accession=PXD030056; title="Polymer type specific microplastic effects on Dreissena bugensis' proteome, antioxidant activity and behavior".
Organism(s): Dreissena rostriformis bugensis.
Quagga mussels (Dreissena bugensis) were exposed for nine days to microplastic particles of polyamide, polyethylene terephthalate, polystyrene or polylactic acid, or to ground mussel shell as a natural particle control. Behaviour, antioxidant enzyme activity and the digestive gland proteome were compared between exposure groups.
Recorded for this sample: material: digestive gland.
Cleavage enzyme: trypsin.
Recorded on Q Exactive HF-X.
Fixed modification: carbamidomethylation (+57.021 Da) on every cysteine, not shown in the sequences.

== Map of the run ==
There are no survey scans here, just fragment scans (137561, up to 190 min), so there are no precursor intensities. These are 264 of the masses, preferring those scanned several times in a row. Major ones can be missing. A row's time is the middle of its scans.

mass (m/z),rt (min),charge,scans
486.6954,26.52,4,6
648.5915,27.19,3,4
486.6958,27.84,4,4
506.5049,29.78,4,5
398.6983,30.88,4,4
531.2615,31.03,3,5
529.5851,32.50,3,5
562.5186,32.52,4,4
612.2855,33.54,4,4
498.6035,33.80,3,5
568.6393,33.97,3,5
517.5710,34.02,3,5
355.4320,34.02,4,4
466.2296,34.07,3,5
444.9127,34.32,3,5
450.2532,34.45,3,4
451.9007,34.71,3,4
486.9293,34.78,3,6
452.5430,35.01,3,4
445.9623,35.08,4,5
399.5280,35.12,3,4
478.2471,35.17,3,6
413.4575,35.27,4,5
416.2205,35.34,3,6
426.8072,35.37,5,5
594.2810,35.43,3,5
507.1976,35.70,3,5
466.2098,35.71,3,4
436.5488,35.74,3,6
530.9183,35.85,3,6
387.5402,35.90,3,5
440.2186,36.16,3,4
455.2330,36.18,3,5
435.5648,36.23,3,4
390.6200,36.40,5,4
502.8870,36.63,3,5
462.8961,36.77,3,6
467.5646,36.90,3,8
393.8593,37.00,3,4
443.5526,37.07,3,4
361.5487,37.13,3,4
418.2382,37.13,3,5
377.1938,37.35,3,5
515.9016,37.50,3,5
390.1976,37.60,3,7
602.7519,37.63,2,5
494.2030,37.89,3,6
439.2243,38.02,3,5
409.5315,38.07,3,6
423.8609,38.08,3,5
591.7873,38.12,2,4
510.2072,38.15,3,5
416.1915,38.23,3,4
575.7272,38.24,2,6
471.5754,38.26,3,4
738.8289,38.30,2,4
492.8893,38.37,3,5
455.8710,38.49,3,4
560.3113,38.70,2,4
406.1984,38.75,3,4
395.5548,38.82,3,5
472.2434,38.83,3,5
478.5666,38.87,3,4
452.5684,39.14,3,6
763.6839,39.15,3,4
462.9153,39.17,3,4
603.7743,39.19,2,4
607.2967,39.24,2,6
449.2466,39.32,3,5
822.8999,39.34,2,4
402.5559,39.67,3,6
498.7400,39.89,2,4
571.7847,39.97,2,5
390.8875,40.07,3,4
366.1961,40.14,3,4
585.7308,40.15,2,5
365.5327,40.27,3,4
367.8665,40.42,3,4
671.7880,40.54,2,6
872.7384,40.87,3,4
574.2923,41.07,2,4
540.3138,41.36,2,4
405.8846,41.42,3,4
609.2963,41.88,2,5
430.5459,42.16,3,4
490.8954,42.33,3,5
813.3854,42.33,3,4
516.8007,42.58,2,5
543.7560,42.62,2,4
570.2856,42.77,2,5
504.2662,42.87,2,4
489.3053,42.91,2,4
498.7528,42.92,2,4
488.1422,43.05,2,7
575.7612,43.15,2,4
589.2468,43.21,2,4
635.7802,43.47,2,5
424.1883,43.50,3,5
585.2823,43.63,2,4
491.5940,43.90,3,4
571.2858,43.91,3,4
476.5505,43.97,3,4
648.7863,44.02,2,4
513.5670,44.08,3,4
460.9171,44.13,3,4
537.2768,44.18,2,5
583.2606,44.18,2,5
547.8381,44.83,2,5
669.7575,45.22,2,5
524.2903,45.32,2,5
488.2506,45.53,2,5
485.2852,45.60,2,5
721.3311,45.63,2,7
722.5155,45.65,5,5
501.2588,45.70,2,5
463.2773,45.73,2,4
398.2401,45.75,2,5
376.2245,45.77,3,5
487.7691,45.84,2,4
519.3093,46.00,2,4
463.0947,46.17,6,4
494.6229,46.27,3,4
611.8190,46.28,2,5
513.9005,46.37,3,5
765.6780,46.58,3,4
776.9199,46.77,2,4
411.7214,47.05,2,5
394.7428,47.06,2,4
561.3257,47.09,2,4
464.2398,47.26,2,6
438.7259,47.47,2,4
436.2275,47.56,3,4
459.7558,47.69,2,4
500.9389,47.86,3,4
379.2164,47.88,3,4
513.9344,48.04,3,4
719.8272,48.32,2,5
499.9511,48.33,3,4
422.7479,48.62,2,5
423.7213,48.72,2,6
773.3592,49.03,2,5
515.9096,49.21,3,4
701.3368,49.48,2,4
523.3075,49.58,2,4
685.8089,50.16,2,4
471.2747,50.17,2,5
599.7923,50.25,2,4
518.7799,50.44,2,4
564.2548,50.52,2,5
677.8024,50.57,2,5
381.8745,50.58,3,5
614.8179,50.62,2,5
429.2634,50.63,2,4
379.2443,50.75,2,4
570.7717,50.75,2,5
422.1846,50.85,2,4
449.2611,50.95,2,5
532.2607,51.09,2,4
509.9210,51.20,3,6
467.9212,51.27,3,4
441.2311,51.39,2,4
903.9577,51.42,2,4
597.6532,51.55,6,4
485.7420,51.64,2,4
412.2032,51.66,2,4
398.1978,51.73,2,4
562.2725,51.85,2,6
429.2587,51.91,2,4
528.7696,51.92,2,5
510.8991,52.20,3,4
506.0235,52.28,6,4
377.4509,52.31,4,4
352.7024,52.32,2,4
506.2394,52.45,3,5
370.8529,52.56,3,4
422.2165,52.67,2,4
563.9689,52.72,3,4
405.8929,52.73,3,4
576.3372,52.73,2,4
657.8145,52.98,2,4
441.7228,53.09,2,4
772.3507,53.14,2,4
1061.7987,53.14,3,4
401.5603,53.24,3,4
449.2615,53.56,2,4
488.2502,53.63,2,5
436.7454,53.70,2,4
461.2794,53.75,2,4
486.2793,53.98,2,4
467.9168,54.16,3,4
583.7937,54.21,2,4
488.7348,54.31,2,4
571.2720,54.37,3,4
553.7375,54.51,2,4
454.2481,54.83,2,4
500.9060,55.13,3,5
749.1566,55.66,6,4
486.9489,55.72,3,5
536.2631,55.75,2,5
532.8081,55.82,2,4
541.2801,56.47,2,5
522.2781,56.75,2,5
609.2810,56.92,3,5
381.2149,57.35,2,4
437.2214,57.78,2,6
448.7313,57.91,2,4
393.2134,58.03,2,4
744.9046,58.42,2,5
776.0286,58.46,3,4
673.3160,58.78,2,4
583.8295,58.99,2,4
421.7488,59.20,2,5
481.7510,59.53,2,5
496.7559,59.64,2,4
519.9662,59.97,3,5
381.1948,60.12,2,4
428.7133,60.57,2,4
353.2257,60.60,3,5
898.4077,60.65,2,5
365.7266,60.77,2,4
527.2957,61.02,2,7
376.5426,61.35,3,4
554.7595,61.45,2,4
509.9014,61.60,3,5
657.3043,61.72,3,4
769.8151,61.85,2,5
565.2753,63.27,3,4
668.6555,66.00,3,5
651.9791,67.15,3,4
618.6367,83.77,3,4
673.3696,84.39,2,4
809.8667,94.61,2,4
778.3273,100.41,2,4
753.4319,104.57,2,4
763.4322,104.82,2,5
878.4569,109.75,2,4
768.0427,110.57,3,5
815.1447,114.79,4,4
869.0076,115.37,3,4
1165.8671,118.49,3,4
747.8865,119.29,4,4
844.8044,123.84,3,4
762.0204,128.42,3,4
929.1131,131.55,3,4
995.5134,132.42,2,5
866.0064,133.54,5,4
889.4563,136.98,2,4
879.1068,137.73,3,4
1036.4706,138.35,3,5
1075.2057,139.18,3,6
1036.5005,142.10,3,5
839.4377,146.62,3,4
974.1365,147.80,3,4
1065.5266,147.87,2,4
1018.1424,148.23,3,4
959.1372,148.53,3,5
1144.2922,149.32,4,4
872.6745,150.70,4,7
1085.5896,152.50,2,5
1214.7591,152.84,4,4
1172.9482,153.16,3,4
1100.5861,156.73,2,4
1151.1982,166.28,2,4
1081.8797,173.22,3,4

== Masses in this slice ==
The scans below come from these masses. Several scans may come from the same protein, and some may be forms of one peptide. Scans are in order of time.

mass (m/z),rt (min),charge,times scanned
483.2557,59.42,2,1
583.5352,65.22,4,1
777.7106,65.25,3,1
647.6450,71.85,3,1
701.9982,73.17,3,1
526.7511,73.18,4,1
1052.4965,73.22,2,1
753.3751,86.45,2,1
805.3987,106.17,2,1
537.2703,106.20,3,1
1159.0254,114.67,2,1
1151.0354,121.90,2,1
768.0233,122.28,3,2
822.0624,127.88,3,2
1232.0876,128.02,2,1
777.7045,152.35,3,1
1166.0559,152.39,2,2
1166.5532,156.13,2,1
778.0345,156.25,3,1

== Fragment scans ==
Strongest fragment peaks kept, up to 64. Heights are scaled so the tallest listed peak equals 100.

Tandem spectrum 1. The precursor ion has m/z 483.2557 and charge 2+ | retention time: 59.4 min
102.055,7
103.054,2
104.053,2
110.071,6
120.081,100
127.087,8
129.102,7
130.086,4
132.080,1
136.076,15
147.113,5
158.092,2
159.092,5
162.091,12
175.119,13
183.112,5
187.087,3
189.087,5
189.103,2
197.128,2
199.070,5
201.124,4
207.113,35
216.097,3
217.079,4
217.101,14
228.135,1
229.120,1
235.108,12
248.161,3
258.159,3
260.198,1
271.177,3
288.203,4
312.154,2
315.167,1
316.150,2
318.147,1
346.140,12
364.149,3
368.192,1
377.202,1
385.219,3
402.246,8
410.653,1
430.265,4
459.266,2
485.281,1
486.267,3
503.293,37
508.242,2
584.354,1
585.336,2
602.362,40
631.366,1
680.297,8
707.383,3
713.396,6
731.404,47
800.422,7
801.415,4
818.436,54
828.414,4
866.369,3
Candidate peptides:
* FSEVTNLR 99%
From: Uncharacterized protein (DPMN_097428, A0A9D4LA92, Dreissena polymorpha)
Marked peaks: imm. E (102.055); imm. F (120.081); y1-NH3 (158.092); y1 (175.119); internal VT-H2O (183.112); internal VT (201.124); a2 (207.113); internal TN (216.097); internal NL (228.135); internal EV (229.120); b2 (235.108); y2-NH3 (271.177); y2 (288.203); internal VTN (315.167); internal SEV (316.150); b3-H2O (346.140); b3 (364.149); y3-NH3 (385.219); y3 (402.246); y4-H2O (485.281); y4-NH3 (486.267); y4 (503.293); y5-H2O (584.354); y5-NH3 (585.336); y5 (602.362); y6-H2O (713.396); y6 (731.404); y7-H2O (800.422); y7-NH3 (801.415); y7 (818.436)

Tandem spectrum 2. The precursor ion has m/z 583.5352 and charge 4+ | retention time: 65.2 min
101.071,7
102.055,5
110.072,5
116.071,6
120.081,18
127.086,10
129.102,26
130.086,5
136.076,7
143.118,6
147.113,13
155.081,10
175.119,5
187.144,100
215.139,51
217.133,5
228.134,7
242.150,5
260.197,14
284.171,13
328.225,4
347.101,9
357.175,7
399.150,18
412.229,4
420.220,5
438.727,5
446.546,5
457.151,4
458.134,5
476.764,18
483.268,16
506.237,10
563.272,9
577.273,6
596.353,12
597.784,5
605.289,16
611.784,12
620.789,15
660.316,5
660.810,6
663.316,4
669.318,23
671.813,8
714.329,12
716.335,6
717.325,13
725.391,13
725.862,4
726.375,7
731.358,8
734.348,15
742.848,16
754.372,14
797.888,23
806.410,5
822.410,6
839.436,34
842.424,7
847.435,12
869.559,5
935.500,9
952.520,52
Candidate peptides:
* ARYDAHKPGEDPFLQCADIK 99%
From: Uncharacterized protein (DPMN_097428, A0A9D4LA92, Dreissena polymorpha)
Marked peaks: imm. Q (101.071); imm. E (102.055); imm. H (110.072); imm. F (120.081); y1-H2O (129.102); y1-NH3 (130.086); imm. Y (136.076); y1 (147.113); y2 (260.197); internal CAD (347.101); internal PGED (399.150); b12(3+) (446.546); b4 (506.237); b10(2+) (563.272); b5 (577.273); b11-H2O(2+) (611.784); b11(2+) (620.789); b12-H2O(2+) (660.316); b12(2+) (669.318); b6 (714.329); y6-H2O (716.335); y6-NH3 (717.325); y6 (734.348); b13(2+) (742.848); b7 (842.424); y7 (847.435)
Further peaks fit a co-eluting peptide: TILNEIAQHK (2+, m/z 583.83): b2 (215.139); y2 (284.171); b3 (328.225); y3 (412.229); y4 (483.268); y5 (596.353); y6 (725.391); y7 (839.436); y8 (952.520)

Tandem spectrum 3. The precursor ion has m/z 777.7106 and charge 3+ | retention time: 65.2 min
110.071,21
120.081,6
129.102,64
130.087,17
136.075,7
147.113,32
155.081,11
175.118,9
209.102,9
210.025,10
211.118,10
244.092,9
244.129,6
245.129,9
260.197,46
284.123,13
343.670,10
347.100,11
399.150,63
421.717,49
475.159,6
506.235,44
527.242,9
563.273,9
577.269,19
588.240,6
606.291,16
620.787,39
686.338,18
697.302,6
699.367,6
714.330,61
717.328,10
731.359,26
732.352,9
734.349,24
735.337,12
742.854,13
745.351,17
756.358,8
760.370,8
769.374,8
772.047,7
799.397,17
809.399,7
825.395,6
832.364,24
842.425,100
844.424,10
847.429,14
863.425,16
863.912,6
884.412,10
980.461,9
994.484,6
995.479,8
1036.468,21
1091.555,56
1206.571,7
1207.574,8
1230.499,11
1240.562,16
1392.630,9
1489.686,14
Same neutral mass as scan 2, in a different charge state and at about the same time. Recurring here: scan 2's b7, b10(2+), b11(2+), b13(2+), y1, y2, y6 and y7.
Candidate peptides:
* ARYDAHKPGEDPFLQCADIK 99%
From: Uncharacterized protein (DPMN_097428, A0A9D4LA92, Dreissena polymorpha)
Marked peaks: imm. H (110.071); imm. F (120.081); y1-H2O (129.102); y1-NH3 (130.087); imm. Y (136.075); y1 (147.113); internal PG (155.081); internal AH (209.102); b2-NH3 (211.118); internal PF (245.129); y2 (260.197); internal PGE (284.123); internal CAD (347.100); internal PGED (399.150); b7(2+) (421.717); internal QCAD (475.159); b4 (506.235); b10(2+) (563.273); b5 (577.269); y5 (606.291); b11(2+) (620.787); a6 (686.338); b6-NH3 (697.302); b6 (714.330); y6-NH3 (717.328); y6 (734.349); b13(2+) (742.854); y13(2+) (745.351); b14(2+) (799.397); y14(2+) (809.399); b7-NH3 (825.395); b7 (842.425); y7 (847.429); b15(2+) (863.425); b18(2+) (1036.468); y9 (1091.555); y10 (1206.571); y10 M+1 (1207.574); b11 (1240.562); y12 (1392.630); y13 (1489.686)

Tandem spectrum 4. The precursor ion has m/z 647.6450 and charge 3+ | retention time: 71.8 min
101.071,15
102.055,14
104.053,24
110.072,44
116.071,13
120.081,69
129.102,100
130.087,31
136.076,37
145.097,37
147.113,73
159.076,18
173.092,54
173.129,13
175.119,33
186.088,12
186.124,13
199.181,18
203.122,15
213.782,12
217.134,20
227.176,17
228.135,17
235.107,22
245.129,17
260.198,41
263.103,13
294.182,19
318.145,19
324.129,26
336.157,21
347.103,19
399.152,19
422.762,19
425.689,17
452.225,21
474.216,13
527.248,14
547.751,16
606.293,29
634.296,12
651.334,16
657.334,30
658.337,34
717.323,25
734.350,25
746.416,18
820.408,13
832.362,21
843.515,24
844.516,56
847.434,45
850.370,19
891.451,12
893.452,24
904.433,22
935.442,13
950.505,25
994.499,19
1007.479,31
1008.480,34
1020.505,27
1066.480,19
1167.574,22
Against scan 3, the neutral mass is about 390.20 Da lighter. Shared peaks include scan 3's y1, y2, y6 and y7. Moved by the same mass, divided by the ion's charge: scan 3's b6 to 324.129 (b3 here), b7 to 452.225 (b4 here), b11 to 850.370 (b8 here), b11(2+) to 425.689 (b8(2+) here), b13(2+) to 547.751 (b10(2+) here).
Candidate peptides:
* DAHKPGEDPFLQCADIK 98%
From: Uncharacterized protein (DPMN_097428, A0A9D4LA92, Dreissena polymorpha)
Marked peaks: imm. Q (101.071); imm. E (102.055); imm. H (110.072); imm. F (120.081); y1-H2O (129.102); y1-NH3 (130.087); y1 (147.113); a2 (159.076); y2 (260.198); b3 (324.129); internal CAD (347.103); internal PGED (399.152); b8(2+) (425.689); b4 (452.225); b9(2+) (474.216); b10(2+) (547.751); b6 (606.293); b7-H2O (717.323); y6 (734.350); b8-H2O (832.362); y7 (847.434); b8 (850.370); y16-H2O(2+) (904.433); y8 (994.499)

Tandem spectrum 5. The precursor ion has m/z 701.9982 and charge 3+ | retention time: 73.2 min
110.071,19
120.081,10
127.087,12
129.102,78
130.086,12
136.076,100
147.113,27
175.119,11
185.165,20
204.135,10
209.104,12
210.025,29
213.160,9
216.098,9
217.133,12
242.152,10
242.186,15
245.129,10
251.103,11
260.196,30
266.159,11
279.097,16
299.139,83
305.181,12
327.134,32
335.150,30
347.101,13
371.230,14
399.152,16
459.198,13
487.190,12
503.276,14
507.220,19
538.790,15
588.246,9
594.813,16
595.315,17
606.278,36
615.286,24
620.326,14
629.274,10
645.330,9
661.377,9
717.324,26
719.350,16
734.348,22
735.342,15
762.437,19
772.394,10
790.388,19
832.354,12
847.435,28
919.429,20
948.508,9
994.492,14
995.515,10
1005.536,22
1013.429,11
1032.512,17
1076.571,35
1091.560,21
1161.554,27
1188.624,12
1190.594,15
Against scan 4, this peptide measures about 163.06 Da heavier. The peaks in common include scan 4's y1, y2, y6, y7 and y8. Moved by the same mass, divided by the ion's charge: scan 4's b3 to 487.190 (b4 here), b4 to 615.286 (b5 here), b8 to 1013.429 (b9 here), b8(2+) to 507.220 (b9(2+) here), b10(2+) to 629.274 (b11(2+) here).
Candidate peptides:
* YDAHKPGEDPFLQCADIK 99%
From: Uncharacterized protein (DPMN_097428, A0A9D4LA92, Dreissena polymorpha)
Marked peaks: imm. H (110.071); imm. F (120.081); y1-H2O (129.102); y1-NH3 (130.086); imm. Y (136.076); y1 (147.113); y2-H2O (242.186); a2 (251.103); y2 (260.196); b2 (279.097); b5-H2O(2+) (299.139); internal CAD (347.101); internal PGED (399.152); a4 (459.198); b4 (487.190); b9(2+) (507.220); b5 (615.286); b11(2+) (629.274); y6-NH3 (717.324); y6 (734.348); y7 (847.435); y8 (994.492); b9 (1013.429); y9 (1091.560)

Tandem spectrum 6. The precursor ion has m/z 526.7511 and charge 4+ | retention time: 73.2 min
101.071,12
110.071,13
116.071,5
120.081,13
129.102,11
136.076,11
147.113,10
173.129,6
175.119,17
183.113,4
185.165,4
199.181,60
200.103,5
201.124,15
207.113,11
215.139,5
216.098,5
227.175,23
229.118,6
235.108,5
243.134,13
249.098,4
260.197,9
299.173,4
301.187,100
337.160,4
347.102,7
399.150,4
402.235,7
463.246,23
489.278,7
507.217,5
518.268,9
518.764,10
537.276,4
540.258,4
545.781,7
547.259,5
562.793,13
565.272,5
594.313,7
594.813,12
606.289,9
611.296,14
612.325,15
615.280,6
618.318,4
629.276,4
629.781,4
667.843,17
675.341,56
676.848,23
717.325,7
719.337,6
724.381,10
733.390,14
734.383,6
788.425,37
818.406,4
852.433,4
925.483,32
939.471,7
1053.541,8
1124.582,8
Same neutral mass as scan 5, at another charge and at about the same time. Recurring here: scan 5's b5, b9(2+), b11(2+), y1 and y2.
Candidate peptides:
* YDAHKPGEDPFLQCADIK 90%
From: Uncharacterized protein (DPMN_097428, A0A9D4LA92, Dreissena polymorpha)
Marked peaks: imm. Q (101.071); imm. H (110.071); imm. F (120.081); y1-H2O (129.102); imm. Y (136.076); y1 (147.113); y2 (260.197); b9(2+) (507.217); y9-H2O(2+) (537.276); y5 (606.289); b5 (615.280); b11(2+) (629.276); b11(2+) M+1 (629.781); y6-NH3 (717.325)

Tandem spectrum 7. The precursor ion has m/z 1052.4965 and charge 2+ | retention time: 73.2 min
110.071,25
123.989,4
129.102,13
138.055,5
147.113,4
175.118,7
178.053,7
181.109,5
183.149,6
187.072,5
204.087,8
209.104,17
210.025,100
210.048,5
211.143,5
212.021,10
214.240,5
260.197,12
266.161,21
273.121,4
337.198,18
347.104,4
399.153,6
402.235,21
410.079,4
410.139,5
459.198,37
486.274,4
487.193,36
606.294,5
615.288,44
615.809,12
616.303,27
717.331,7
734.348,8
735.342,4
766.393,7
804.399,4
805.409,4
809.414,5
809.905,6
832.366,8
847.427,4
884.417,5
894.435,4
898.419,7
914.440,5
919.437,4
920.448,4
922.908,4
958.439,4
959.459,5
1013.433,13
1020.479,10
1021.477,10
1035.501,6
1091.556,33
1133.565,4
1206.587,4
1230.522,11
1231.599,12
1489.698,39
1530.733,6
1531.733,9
Same neutral mass as scan 6, at another charge and at about the same time. Recurring here: that scan's b5, y1, y2 and y5.
Candidate peptides:
* YDAHKPGEDPFLQCADIK 99%
From: Uncharacterized protein (DPMN_097428, A0A9D4LA92, Dreissena polymorpha)
Marked peaks: imm. H (110.071); y1-H2O (129.102); y1 (147.113); y2 (260.197); internal AHK (337.198); internal CAD (347.104); internal PGED (399.153); a4 (459.198); internal PFLQ (486.274); b4 (487.193); y5 (606.294); b5 (615.288); y6-NH3 (717.331); y6 (734.348); y7 (847.427); b8 (898.419); b16(2+) (922.908); b9 (1013.433); y9 (1091.556); y10 (1206.587); y13 (1489.698)

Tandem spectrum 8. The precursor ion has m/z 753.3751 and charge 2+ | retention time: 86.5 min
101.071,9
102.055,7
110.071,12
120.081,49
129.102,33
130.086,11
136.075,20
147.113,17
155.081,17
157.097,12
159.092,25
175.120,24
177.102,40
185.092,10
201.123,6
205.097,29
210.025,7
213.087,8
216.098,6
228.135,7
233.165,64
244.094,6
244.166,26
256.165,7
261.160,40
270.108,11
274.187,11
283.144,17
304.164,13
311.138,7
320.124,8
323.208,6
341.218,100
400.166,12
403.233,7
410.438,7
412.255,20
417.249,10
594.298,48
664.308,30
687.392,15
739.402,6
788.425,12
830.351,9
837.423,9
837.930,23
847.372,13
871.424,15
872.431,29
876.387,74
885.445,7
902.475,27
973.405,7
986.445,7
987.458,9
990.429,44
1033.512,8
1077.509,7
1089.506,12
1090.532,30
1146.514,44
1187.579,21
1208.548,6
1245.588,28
Candidate peptides:
* FIVGVNPDTCEVR 99%
From: Uncharacterized protein (DPMN_097428, A0A9D4LA92, Dreissena polymorpha)
Marked peaks: imm. E (102.055); imm. F (120.081); y1 (175.120); a2 (233.165); internal VGV (256.165); b2 (261.160); y2 (274.187); y3 (403.233); b4 (417.249); y5 (664.308); y7 (876.387); y8-NH3 (973.405); y8 (990.429); y9 (1089.506); y10 (1146.514); y11 (1245.588)

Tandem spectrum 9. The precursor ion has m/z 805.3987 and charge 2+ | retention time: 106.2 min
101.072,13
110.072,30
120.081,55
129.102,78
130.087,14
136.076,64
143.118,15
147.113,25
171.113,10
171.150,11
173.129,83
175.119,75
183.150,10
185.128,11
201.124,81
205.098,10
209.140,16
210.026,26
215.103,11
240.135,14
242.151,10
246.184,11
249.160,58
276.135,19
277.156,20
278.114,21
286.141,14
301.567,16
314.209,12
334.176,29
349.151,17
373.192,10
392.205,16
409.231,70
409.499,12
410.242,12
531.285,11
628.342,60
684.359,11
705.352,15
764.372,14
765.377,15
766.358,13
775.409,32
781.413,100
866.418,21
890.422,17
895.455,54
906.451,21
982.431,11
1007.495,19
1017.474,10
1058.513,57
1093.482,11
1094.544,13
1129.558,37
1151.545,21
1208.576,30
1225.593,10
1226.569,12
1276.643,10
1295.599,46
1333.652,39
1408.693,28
Candidate peptides:
* LYGFAYNPFQPHR 99%
From: Uncharacterized protein (DPMN_097428, A0A9D4LA92, Dreissena polymorpha)
Marked peaks: imm. Q (101.072); imm. H (110.072); imm. F (120.081); imm. Y (136.076); y1 (175.119); internal GF (205.098); a2 (249.160); internal FQ (276.135); b2 (277.156); internal YN (278.114); b3 (334.176); internal AYN (349.151); y3-NH3 (392.205); y3 (409.231); y5 (684.359); y6 (781.413); y7 (895.455); y8 (1058.513); y9 (1129.558); y11 (1333.652)

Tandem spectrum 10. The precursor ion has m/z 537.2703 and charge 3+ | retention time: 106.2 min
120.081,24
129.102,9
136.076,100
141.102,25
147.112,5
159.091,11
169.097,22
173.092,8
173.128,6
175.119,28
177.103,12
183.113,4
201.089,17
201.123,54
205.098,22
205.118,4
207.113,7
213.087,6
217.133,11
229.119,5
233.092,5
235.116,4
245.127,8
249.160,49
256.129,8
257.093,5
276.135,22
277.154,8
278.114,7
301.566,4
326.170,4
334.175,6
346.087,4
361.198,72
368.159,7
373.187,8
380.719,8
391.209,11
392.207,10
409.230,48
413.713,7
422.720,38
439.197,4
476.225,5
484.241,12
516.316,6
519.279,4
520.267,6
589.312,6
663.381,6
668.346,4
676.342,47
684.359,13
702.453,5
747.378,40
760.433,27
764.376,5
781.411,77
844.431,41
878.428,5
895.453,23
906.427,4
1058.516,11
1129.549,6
The same neutral mass as scan 9, in a different charge state and at about the same time. Recurring here: that scan's b3, y1, y3, y5, y6, y7, y8 and y9.
Candidate peptides:
* LYGFAYNPFQPHR 99%
From: Uncharacterized protein (DPMN_097428, A0A9D4LA92, Dreissena polymorpha)
Marked peaks: imm. F (120.081); imm. Y (136.076); y1 (175.119); internal GF-CO (177.103); internal GF (205.098); y3(2+) (205.118); internal PF-CO (217.133); internal PF (245.127); a2 (249.160); internal FQ (276.135); b2 (277.154); internal YN (278.114); b3 (334.175); internal YGF (368.159); internal PFQ (373.187); y6(2+) (391.209); y3-NH3 (392.207); y3 (409.230); internal YGFA (439.197); y4-H2O (519.279); y4-NH3 (520.267); y5 (684.359); y6-NH3 (764.376); y6 (781.411); y7-NH3 (878.428); y7 (895.453); y8 (1058.516); y9 (1129.549)

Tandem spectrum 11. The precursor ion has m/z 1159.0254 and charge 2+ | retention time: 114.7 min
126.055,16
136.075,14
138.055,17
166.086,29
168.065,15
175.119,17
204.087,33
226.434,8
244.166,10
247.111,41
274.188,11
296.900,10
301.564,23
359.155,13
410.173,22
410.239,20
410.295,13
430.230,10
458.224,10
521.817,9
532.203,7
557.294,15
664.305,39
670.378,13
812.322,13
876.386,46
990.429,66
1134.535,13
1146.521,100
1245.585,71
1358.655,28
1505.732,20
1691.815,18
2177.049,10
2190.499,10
Compared with scan 8, this peptide measures about 811.30 Da heavier. Shared peaks include scan 8's y1, y2, y5, y7, y8, y10 and y11.
Candidate peptides:
* VM(+15.99)YSEADFIVGVNPDTCEVR 99%
From: Uncharacterized protein (DPMN_097428, A0A9D4LA92, Dreissena polymorpha)
Marked peaks: imm. Y (136.075); y1 (175.119); b2 (247.111); y2 (274.188); b3 (410.173); y5 (664.305); b7 (812.322); y7 (876.386); y8 (990.429); y10 (1146.521); y11 (1245.585); y12 (1358.655); y13 (1505.732); y15 (1691.815)

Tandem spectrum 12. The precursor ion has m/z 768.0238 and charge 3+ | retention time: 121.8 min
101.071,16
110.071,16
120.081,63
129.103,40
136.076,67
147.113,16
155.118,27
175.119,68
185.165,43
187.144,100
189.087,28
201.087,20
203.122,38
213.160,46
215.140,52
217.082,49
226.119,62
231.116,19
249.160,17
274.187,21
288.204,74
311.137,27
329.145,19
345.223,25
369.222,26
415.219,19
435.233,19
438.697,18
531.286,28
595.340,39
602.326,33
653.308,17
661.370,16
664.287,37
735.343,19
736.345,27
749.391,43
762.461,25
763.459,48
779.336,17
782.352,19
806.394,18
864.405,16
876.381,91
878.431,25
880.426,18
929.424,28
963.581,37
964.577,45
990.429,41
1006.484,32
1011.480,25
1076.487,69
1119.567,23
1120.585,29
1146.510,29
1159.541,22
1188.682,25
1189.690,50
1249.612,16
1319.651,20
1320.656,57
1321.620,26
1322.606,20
Candidate peptides:
* VMYSEADFIVGVNPDTCEVR isolated at M+1 90%
From: Uncharacterized protein (DPMN_097428, A0A9D4LA92, Dreissena polymorpha)
Marked peaks: imm. F (120.081); imm. Y (136.076); y1 (175.119); a2 (203.122); b2 (231.116); y2 (274.187); y7(2+) (438.697); y6 (779.336); y7 (876.381); y8 (990.429); y10 (1146.510)

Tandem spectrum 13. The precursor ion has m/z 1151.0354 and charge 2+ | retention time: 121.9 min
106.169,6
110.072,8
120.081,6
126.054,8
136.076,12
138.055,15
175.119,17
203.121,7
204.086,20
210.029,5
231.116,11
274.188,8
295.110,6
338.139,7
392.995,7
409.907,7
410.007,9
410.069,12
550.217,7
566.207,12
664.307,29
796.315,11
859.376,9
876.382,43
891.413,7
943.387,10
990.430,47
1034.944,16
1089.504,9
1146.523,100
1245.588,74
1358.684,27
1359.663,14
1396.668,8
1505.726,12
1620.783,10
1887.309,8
Against scan 11, this peptide measures about 15.98 Da lighter. Shared peaks include scan 11's y2, y5, y7, y8, y10, y11, y12 and y13.
Candidate peptides:
* VMYSEADFIVGVNPDTCEVR 99%
From: Uncharacterized protein (DPMN_097428, A0A9D4LA92, Dreissena polymorpha)
Marked peaks: imm. F (120.081); imm. Y (136.076); y1 (175.119); a2 (203.121); b2 (231.116); y2 (274.188); internal MY (295.110); y5 (664.307); b7 (796.315); y7 (876.382); b8 (943.387); y8 (990.430); y9 (1089.504); y10 (1146.523); y11 (1245.588); y12 (1358.684); y13 (1505.726); y14 (1620.783)

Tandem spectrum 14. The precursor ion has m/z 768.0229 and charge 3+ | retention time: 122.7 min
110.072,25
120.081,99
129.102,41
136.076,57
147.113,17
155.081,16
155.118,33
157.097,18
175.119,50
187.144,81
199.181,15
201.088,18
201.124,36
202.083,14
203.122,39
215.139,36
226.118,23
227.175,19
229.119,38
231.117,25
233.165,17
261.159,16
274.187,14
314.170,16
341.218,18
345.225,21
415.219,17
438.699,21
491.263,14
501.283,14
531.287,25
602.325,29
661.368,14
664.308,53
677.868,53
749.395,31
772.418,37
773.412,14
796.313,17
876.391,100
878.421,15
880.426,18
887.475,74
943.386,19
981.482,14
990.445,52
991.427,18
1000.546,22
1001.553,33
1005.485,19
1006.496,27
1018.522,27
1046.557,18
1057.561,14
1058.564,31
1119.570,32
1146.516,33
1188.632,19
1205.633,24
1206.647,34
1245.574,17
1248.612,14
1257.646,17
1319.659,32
Candidate peptides:
* VMYSEADFIVGVNPDTCEVR isolated at M+1 99%
From: Uncharacterized protein (DPMN_097428, A0A9D4LA92, Dreissena polymorpha)
Marked peaks: imm. F (120.081); imm. Y (136.076); y1 (175.119); a2 (203.122); b2 (231.117); y2 (274.187); y7(2+) (438.699); y5 (664.308); b7 (796.313); y7 (876.391); b8 (943.386); y8 (990.445); y10 (1146.516); y11 (1245.574)

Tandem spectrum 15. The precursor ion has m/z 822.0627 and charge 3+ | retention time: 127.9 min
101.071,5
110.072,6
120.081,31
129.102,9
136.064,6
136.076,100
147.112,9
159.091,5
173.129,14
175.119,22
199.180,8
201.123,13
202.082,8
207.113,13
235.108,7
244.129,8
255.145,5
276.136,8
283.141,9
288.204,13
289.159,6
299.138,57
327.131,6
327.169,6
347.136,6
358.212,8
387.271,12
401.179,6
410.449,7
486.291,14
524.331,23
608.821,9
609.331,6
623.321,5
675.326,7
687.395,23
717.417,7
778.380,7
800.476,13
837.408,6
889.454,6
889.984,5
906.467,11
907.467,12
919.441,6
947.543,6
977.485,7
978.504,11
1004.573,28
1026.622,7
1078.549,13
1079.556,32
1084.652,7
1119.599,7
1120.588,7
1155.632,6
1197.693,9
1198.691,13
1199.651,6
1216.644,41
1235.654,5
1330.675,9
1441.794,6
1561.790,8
Candidate peptides:
* YYGGSVFQGSSNPDGFLYHVLR isolated at M+1 90%
From: Uncharacterized protein (DPMN_097428, A0A9D4LA92, Dreissena polymorpha)
Marked peaks: imm. Q (101.071); imm. H (110.072); imm. F (120.081); imm. Y (136.076); y1 (175.119); internal SN (202.082); internal GSV (244.129); internal FQ (276.136); y2 (288.204); a2 (299.138); b2 (327.131); y3 (387.271); y4 (524.331); y10(2+) (608.821); y5 (687.395); y6 (800.476); y7 (947.543); y8 (1004.573); y9 (1119.599); y10 (1216.644); y11 (1330.675); y14 (1561.790)

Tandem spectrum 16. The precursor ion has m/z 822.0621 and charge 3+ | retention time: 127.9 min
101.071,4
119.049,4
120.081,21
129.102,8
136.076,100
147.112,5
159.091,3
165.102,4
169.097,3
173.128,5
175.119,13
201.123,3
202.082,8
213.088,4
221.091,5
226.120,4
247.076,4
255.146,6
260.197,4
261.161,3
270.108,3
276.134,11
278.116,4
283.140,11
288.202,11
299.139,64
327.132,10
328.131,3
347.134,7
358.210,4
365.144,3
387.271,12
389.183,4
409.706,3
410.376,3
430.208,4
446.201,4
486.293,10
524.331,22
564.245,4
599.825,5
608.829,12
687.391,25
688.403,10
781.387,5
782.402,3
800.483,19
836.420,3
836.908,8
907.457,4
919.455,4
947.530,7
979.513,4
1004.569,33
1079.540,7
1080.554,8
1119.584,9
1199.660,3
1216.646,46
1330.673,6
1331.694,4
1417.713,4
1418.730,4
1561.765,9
Candidate peptides:
* YYGGSVFQGSSNPDGFLYHVLR isolated at M+1 90%
* YYGGSVFQ(+0.98)GSSNPDGFLYHVLR 5%
Deamidation and a 13C precursor both add about 1 Da.
From: Uncharacterized protein (DPMN_097428, A0A9D4LA92, Dreissena polymorpha)
Marked peaks under the best match: imm. Q (101.071); imm. F (120.081); imm. Y (136.076); y1 (175.119); internal SN (202.082); internal PD (213.088); internal YG (221.091); internal FL (261.161); internal PDG (270.108); internal FQ (276.134); y2 (288.202); a2 (299.139); b2 (327.132); internal YGGS (365.144); y3 (387.271); y4 (524.331); y10-H2O(2+) (599.825); y10(2+) (608.829); y5 (687.391); y14(2+) (781.387); y6 (800.483); y15-H2O(2+) (836.420); y15-NH3(2+) (836.908); y7 (947.530); y8 (1004.569); y9 (1119.584); y10 (1216.646); y11 (1330.673); y12 (1417.713); y14 (1561.765)

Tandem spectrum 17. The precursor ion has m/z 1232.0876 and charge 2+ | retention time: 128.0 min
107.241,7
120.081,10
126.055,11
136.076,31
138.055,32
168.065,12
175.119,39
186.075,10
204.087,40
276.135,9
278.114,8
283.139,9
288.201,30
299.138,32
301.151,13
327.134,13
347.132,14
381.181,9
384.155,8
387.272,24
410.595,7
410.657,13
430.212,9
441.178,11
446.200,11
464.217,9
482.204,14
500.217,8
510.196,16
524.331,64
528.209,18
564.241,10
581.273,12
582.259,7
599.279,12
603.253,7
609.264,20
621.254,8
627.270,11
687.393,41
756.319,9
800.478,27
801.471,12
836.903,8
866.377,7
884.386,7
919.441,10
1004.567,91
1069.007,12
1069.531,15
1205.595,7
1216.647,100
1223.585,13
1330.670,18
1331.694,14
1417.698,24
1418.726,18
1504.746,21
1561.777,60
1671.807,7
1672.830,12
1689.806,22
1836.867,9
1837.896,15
Candidate peptides:
* YYGGSVFQGSSNPDGFLYHVLR 99%
From: Uncharacterized protein (DPMN_097428, A0A9D4LA92, Dreissena polymorpha)
Marked peaks: imm. F (120.081); imm. Y (136.076); y1 (175.119); internal FQ (276.135); internal YGG (278.114); y2 (288.201); a2 (299.138); internal GGSV (301.151); b2 (327.134); b3 (384.155); y3 (387.272); b4 (441.178); a5 (500.217); b5-H2O (510.196); y4 (524.331); b5 (528.209); a6 (599.279); b6-H2O (609.264); b6 (627.270); y5 (687.393); y6 (800.478); y15-NH3(2+) (836.903); b8-H2O (884.386); y8 (1004.567); y10 (1216.647); precursor-NH3(2+) (1223.585); y13 (1504.746); y14 (1561.777); y15-H2O (1671.807)

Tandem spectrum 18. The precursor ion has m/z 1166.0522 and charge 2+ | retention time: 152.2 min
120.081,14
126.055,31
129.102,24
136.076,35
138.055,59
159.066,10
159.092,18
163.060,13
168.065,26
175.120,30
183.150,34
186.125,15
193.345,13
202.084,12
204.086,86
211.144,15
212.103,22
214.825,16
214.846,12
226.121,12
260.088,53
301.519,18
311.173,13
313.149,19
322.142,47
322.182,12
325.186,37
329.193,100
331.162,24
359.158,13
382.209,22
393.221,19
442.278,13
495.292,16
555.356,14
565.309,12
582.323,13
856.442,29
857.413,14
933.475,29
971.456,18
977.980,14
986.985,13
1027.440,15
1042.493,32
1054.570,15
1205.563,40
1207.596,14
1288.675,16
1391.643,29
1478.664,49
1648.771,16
Candidate peptides:
* SDGVPINGLSWYADQTYAAFR 99%
From: a variant or close relative of Uncharacterized protein (DPMN_097428, A0A9D4LA92, Dreissena polymorpha)
Marked peaks: imm. F (120.081); imm. Y (136.076); imm. W (159.092); y1 (175.120); b3 (260.088); y2 (322.182); internal PIN (325.186); a4 (331.162); b4 (359.158); internal PING (382.209); y3 (393.221); internal PINGL (495.292); internal PINGLS (582.323); y7 (856.442); y8 (971.456); y17-H2O(2+) (977.980); y17(2+) (986.985); y9 (1042.493); y10 (1205.563); y11 (1391.643); y12 (1478.664); y14 (1648.771)

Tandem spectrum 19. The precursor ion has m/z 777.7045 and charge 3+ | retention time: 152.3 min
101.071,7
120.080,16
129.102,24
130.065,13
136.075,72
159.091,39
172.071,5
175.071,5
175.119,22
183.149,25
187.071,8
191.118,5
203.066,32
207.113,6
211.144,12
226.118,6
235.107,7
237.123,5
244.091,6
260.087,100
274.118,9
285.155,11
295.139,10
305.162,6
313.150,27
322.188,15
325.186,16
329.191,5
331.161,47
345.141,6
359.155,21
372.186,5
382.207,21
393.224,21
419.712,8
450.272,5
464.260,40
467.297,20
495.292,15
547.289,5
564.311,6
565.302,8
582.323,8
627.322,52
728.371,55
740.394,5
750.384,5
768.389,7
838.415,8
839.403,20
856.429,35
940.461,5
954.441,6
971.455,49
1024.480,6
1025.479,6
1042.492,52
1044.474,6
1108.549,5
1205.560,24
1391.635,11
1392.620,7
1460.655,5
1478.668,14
The same neutral mass as scan 18, at another charge and at about the same time. The peaks in common include that scan's y2, y3, y7, y8, y9, y10, y11 and y12.
Candidate peptides:
* SDGVPINGLSWYADQTYAAFR 99%
From: a variant or close relative of Uncharacterized protein (DPMN_097428, A0A9D4LA92, Dreissena polymorpha)
Marked peaks: imm. Q (101.071); imm. F (120.080); imm. Y (136.075); imm. W (159.091); internal NG (172.071); a2 (175.071); y1 (175.119); internal PI-CO (183.149); internal AD (187.071); b2 (203.066); internal YA-CO (207.113); internal PI (211.144); internal YA (235.107); internal DQ (244.091); b3 (260.087); internal SW (274.118); internal ING (285.155); y2-NH3 (305.162); y2 (322.188); internal PIN (325.186); a4 (331.161); internal DQT (345.141); b4 (359.155); internal NGLS (372.186); internal PING (382.207); y3 (393.224); y7-H2O(2+) (419.712); y4 (464.260); internal PINGL (495.292); internal PINGLS (582.323); y5 (627.322); y6 (728.371); y7-H2O (838.415); y7-NH3 (839.403); y7 (856.429); y8 (971.455); y9-H2O (1024.480); y9-H2O M+1 (1025.479); y9 (1042.492); b11-H2O (1108.549); y10 (1205.560); y11 (1391.635); y12-H2O (1460.655); y12 (1478.668)

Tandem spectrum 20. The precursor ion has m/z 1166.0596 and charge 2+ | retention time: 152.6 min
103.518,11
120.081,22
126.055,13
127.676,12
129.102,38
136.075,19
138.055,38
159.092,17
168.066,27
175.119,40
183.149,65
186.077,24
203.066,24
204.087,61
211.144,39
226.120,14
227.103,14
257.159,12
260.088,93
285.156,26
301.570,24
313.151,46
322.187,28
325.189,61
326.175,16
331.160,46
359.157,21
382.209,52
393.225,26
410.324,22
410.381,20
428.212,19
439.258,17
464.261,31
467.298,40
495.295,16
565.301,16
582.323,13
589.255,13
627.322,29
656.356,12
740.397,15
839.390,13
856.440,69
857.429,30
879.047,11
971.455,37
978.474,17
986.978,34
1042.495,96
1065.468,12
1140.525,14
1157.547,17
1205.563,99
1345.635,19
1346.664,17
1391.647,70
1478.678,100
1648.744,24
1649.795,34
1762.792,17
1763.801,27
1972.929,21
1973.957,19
Same neutral mass as scan 19, in a different charge state and at about the same time. Shared peaks include scan 19's y4, y5, y7, y8, y9, y10, y11 and y12.
Candidate peptides:
* SDGVPINGLSWYADQTYAAFR 99%
From: a variant or close relative of Uncharacterized protein (DPMN_097428, A0A9D4LA92, Dreissena polymorpha)
Marked peaks: imm. F (120.081); imm. Y (136.075); imm. W (159.092); y1 (175.119); internal PI-CO (183.149); b2 (203.066); internal PI (211.144); b3 (260.088); internal ING (285.156); y2 (322.187); internal PIN (325.189); a4 (331.160); b4 (359.157); internal PING (382.209); y3 (393.225); y4 (464.261); internal PINGL (495.295); internal PINGLS (582.323); y5 (627.322); y7-NH3 (839.390); y7 (856.440); y8 (971.455); y17-NH3(2+) (978.474); y17(2+) (986.978); y9 (1042.495); precursor-NH3(2+) (1157.547); y10 (1205.563); y11 (1391.647); y12 (1478.678); y14 (1648.744); y15 (1762.792); y15 M+1 (1763.801); y17 (1972.929)

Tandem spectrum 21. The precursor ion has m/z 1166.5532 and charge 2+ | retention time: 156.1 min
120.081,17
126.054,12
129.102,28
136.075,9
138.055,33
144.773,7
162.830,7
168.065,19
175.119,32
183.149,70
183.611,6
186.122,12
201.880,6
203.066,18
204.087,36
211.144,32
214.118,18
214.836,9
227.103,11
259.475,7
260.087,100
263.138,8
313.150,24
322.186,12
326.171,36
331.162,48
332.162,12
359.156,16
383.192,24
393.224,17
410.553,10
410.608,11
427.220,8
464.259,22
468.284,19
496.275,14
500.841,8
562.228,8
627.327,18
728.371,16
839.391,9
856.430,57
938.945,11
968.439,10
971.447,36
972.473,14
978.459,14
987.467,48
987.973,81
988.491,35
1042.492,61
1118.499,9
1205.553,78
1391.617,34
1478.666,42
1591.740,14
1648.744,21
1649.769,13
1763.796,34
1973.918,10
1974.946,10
Against scan 20, this peptide measures about 0.99 Da heavier. The peaks in common include scan 20's y3, y4, y5, y7, y8, y9, y10 and y12. Moved by the same mass, divided by the ion's charge: that scan's y15 to 1763.796, y17 to 1973.918, y17(2+) to 987.467.
Candidate peptides:
* SDGVPIN(+0.98)GLSWYADQTYAAFR 95%
From: a variant or close relative of Uncharacterized protein (DPMN_097428, A0A9D4LA92, Dreissena polymorpha)
Marked peaks: imm. F (120.081); imm. Y (136.075); y1 (175.119); internal PI-CO (183.149); b2 (203.066); internal PI (211.144); b3 (260.087); y2 (322.186); internal PIN(+0.98) (326.171); a4 (331.162); b4 (359.156); internal PIN(+0.98)G (383.192); y3 (393.224); y4 (464.259); internal PIN(+0.98)GL (496.275); y5 (627.327); y6 (728.371); y7 (856.430); y16(2+) (938.945); y8 (971.447); y17-H2O(2+) (978.459); y17(2+) (987.467); y17(2+) M+1 (987.973); y9 (1042.492); y10 (1205.553); y12 (1478.666); y13 (1591.740); y15 (1763.796); y17 (1973.918)

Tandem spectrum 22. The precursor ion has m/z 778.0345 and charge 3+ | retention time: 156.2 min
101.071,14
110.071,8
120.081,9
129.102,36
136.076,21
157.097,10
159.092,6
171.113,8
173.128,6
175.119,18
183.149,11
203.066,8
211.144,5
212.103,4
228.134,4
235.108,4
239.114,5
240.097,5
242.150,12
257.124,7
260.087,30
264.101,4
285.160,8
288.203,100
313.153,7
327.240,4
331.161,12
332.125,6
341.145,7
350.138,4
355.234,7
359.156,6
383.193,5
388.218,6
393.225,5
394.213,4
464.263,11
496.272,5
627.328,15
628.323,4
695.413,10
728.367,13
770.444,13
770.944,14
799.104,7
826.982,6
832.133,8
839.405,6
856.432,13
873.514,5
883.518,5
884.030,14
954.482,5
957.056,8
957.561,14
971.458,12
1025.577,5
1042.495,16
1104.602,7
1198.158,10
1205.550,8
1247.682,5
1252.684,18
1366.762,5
Same neutral mass as scan 21, at another charge and at about the same time. Shared peaks include that scan's y3, y4, y5, y6, y7, y8, y9 and y10.
Candidate peptides:
* SDGVPIN(+0.98)GLSWYADQTYAAFR 90%
From: a variant or close relative of Uncharacterized protein (DPMN_097428, A0A9D4LA92, Dreissena polymorpha)
Marked peaks: imm. Q (101.071); imm. F (120.081); imm. Y (136.076); imm. W (159.092); y1 (175.119); b2 (203.066); b3 (260.087); a4 (331.161); b4-H2O (341.145); b4 (359.156); internal PIN(+0.98)G (383.193); y3 (393.225); y4 (464.263); y5 (627.328); y6 (728.367); y7-NH3 (839.405); y7 (856.432); y8 (971.458); y9 (1042.495); y10 (1205.550)

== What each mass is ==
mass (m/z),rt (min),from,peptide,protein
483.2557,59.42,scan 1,FSEVTNLR,Uncharacterized protein (A0A9D4LA92)
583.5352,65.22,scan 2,ARYDAHKPGEDPFLQCADIK,Uncharacterized protein (A0A9D4LA92)
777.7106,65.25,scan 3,ARYDAHKPGEDPFLQCADIK,Uncharacterized protein (A0A9D4LA92)
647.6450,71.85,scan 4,DAHKPGEDPFLQCADIK,Uncharacterized protein (A0A9D4LA92)
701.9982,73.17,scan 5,YDAHKPGEDPFLQCADIK,Uncharacterized protein (A0A9D4LA92)
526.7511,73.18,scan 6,YDAHKPGEDPFLQCADIK,Uncharacterized protein (A0A9D4LA92)
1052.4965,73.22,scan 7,YDAHKPGEDPFLQCADIK,Uncharacterized protein (A0A9D4LA92)
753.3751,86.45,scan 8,FIVGVNPDTCEVR,Uncharacterized protein (A0A9D4LA92)
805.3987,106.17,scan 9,LYGFAYNPFQPHR,Uncharacterized protein (A0A9D4LA92)
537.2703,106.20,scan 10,LYGFAYNPFQPHR,Uncharacterized protein (A0A9D4LA92)
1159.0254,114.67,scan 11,VM(+15.99)YSEADFIVGVNPDTCEVR,Uncharacterized protein (A0A9D4LA92)
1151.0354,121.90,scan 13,VMYSEADFIVGVNPDTCEVR,Uncharacterized protein (A0A9D4LA92)
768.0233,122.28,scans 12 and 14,VMYSEADFIVGVNPDTCEVR isolated at M+1,Uncharacterized protein (A0A9D4LA92)
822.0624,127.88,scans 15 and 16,YYGGSVFQGSSNPDGFLYHVLR isolated at M+1,Uncharacterized protein (A0A9D4LA92)
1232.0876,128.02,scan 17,YYGGSVFQGSSNPDGFLYHVLR,Uncharacterized protein (A0A9D4LA92)
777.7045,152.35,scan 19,SDGVPINGLSWYADQTYAAFR,a variant or close relative of Uncharacterized protein (A0A9D4LA92)
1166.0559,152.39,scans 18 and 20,SDGVPINGLSWYADQTYAAFR,a variant or close relative of Uncharacterized protein (A0A9D4LA92)
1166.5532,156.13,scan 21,SDGVPIN(+0.98)GLSWYADQTYAAFR,a variant or close relative of Uncharacterized protein (A0A9D4LA92)
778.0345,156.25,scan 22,SDGVPIN(+0.98)GLSWYADQTYAAFR,a variant or close relative of Uncharacterized protein (A0A9D4LA92)

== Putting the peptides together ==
- Scans 1, 2, 3, 4, 5, 6, 7, 8, 9, 10, 11, 12, 13, 14, 15, 16, 17, 18, 19, 20, 21 and 22: 9 peptides of Uncharacterized protein (DPMN_097428, A0A9D4LA92, Dreissena polymorpha) or of its close relatives.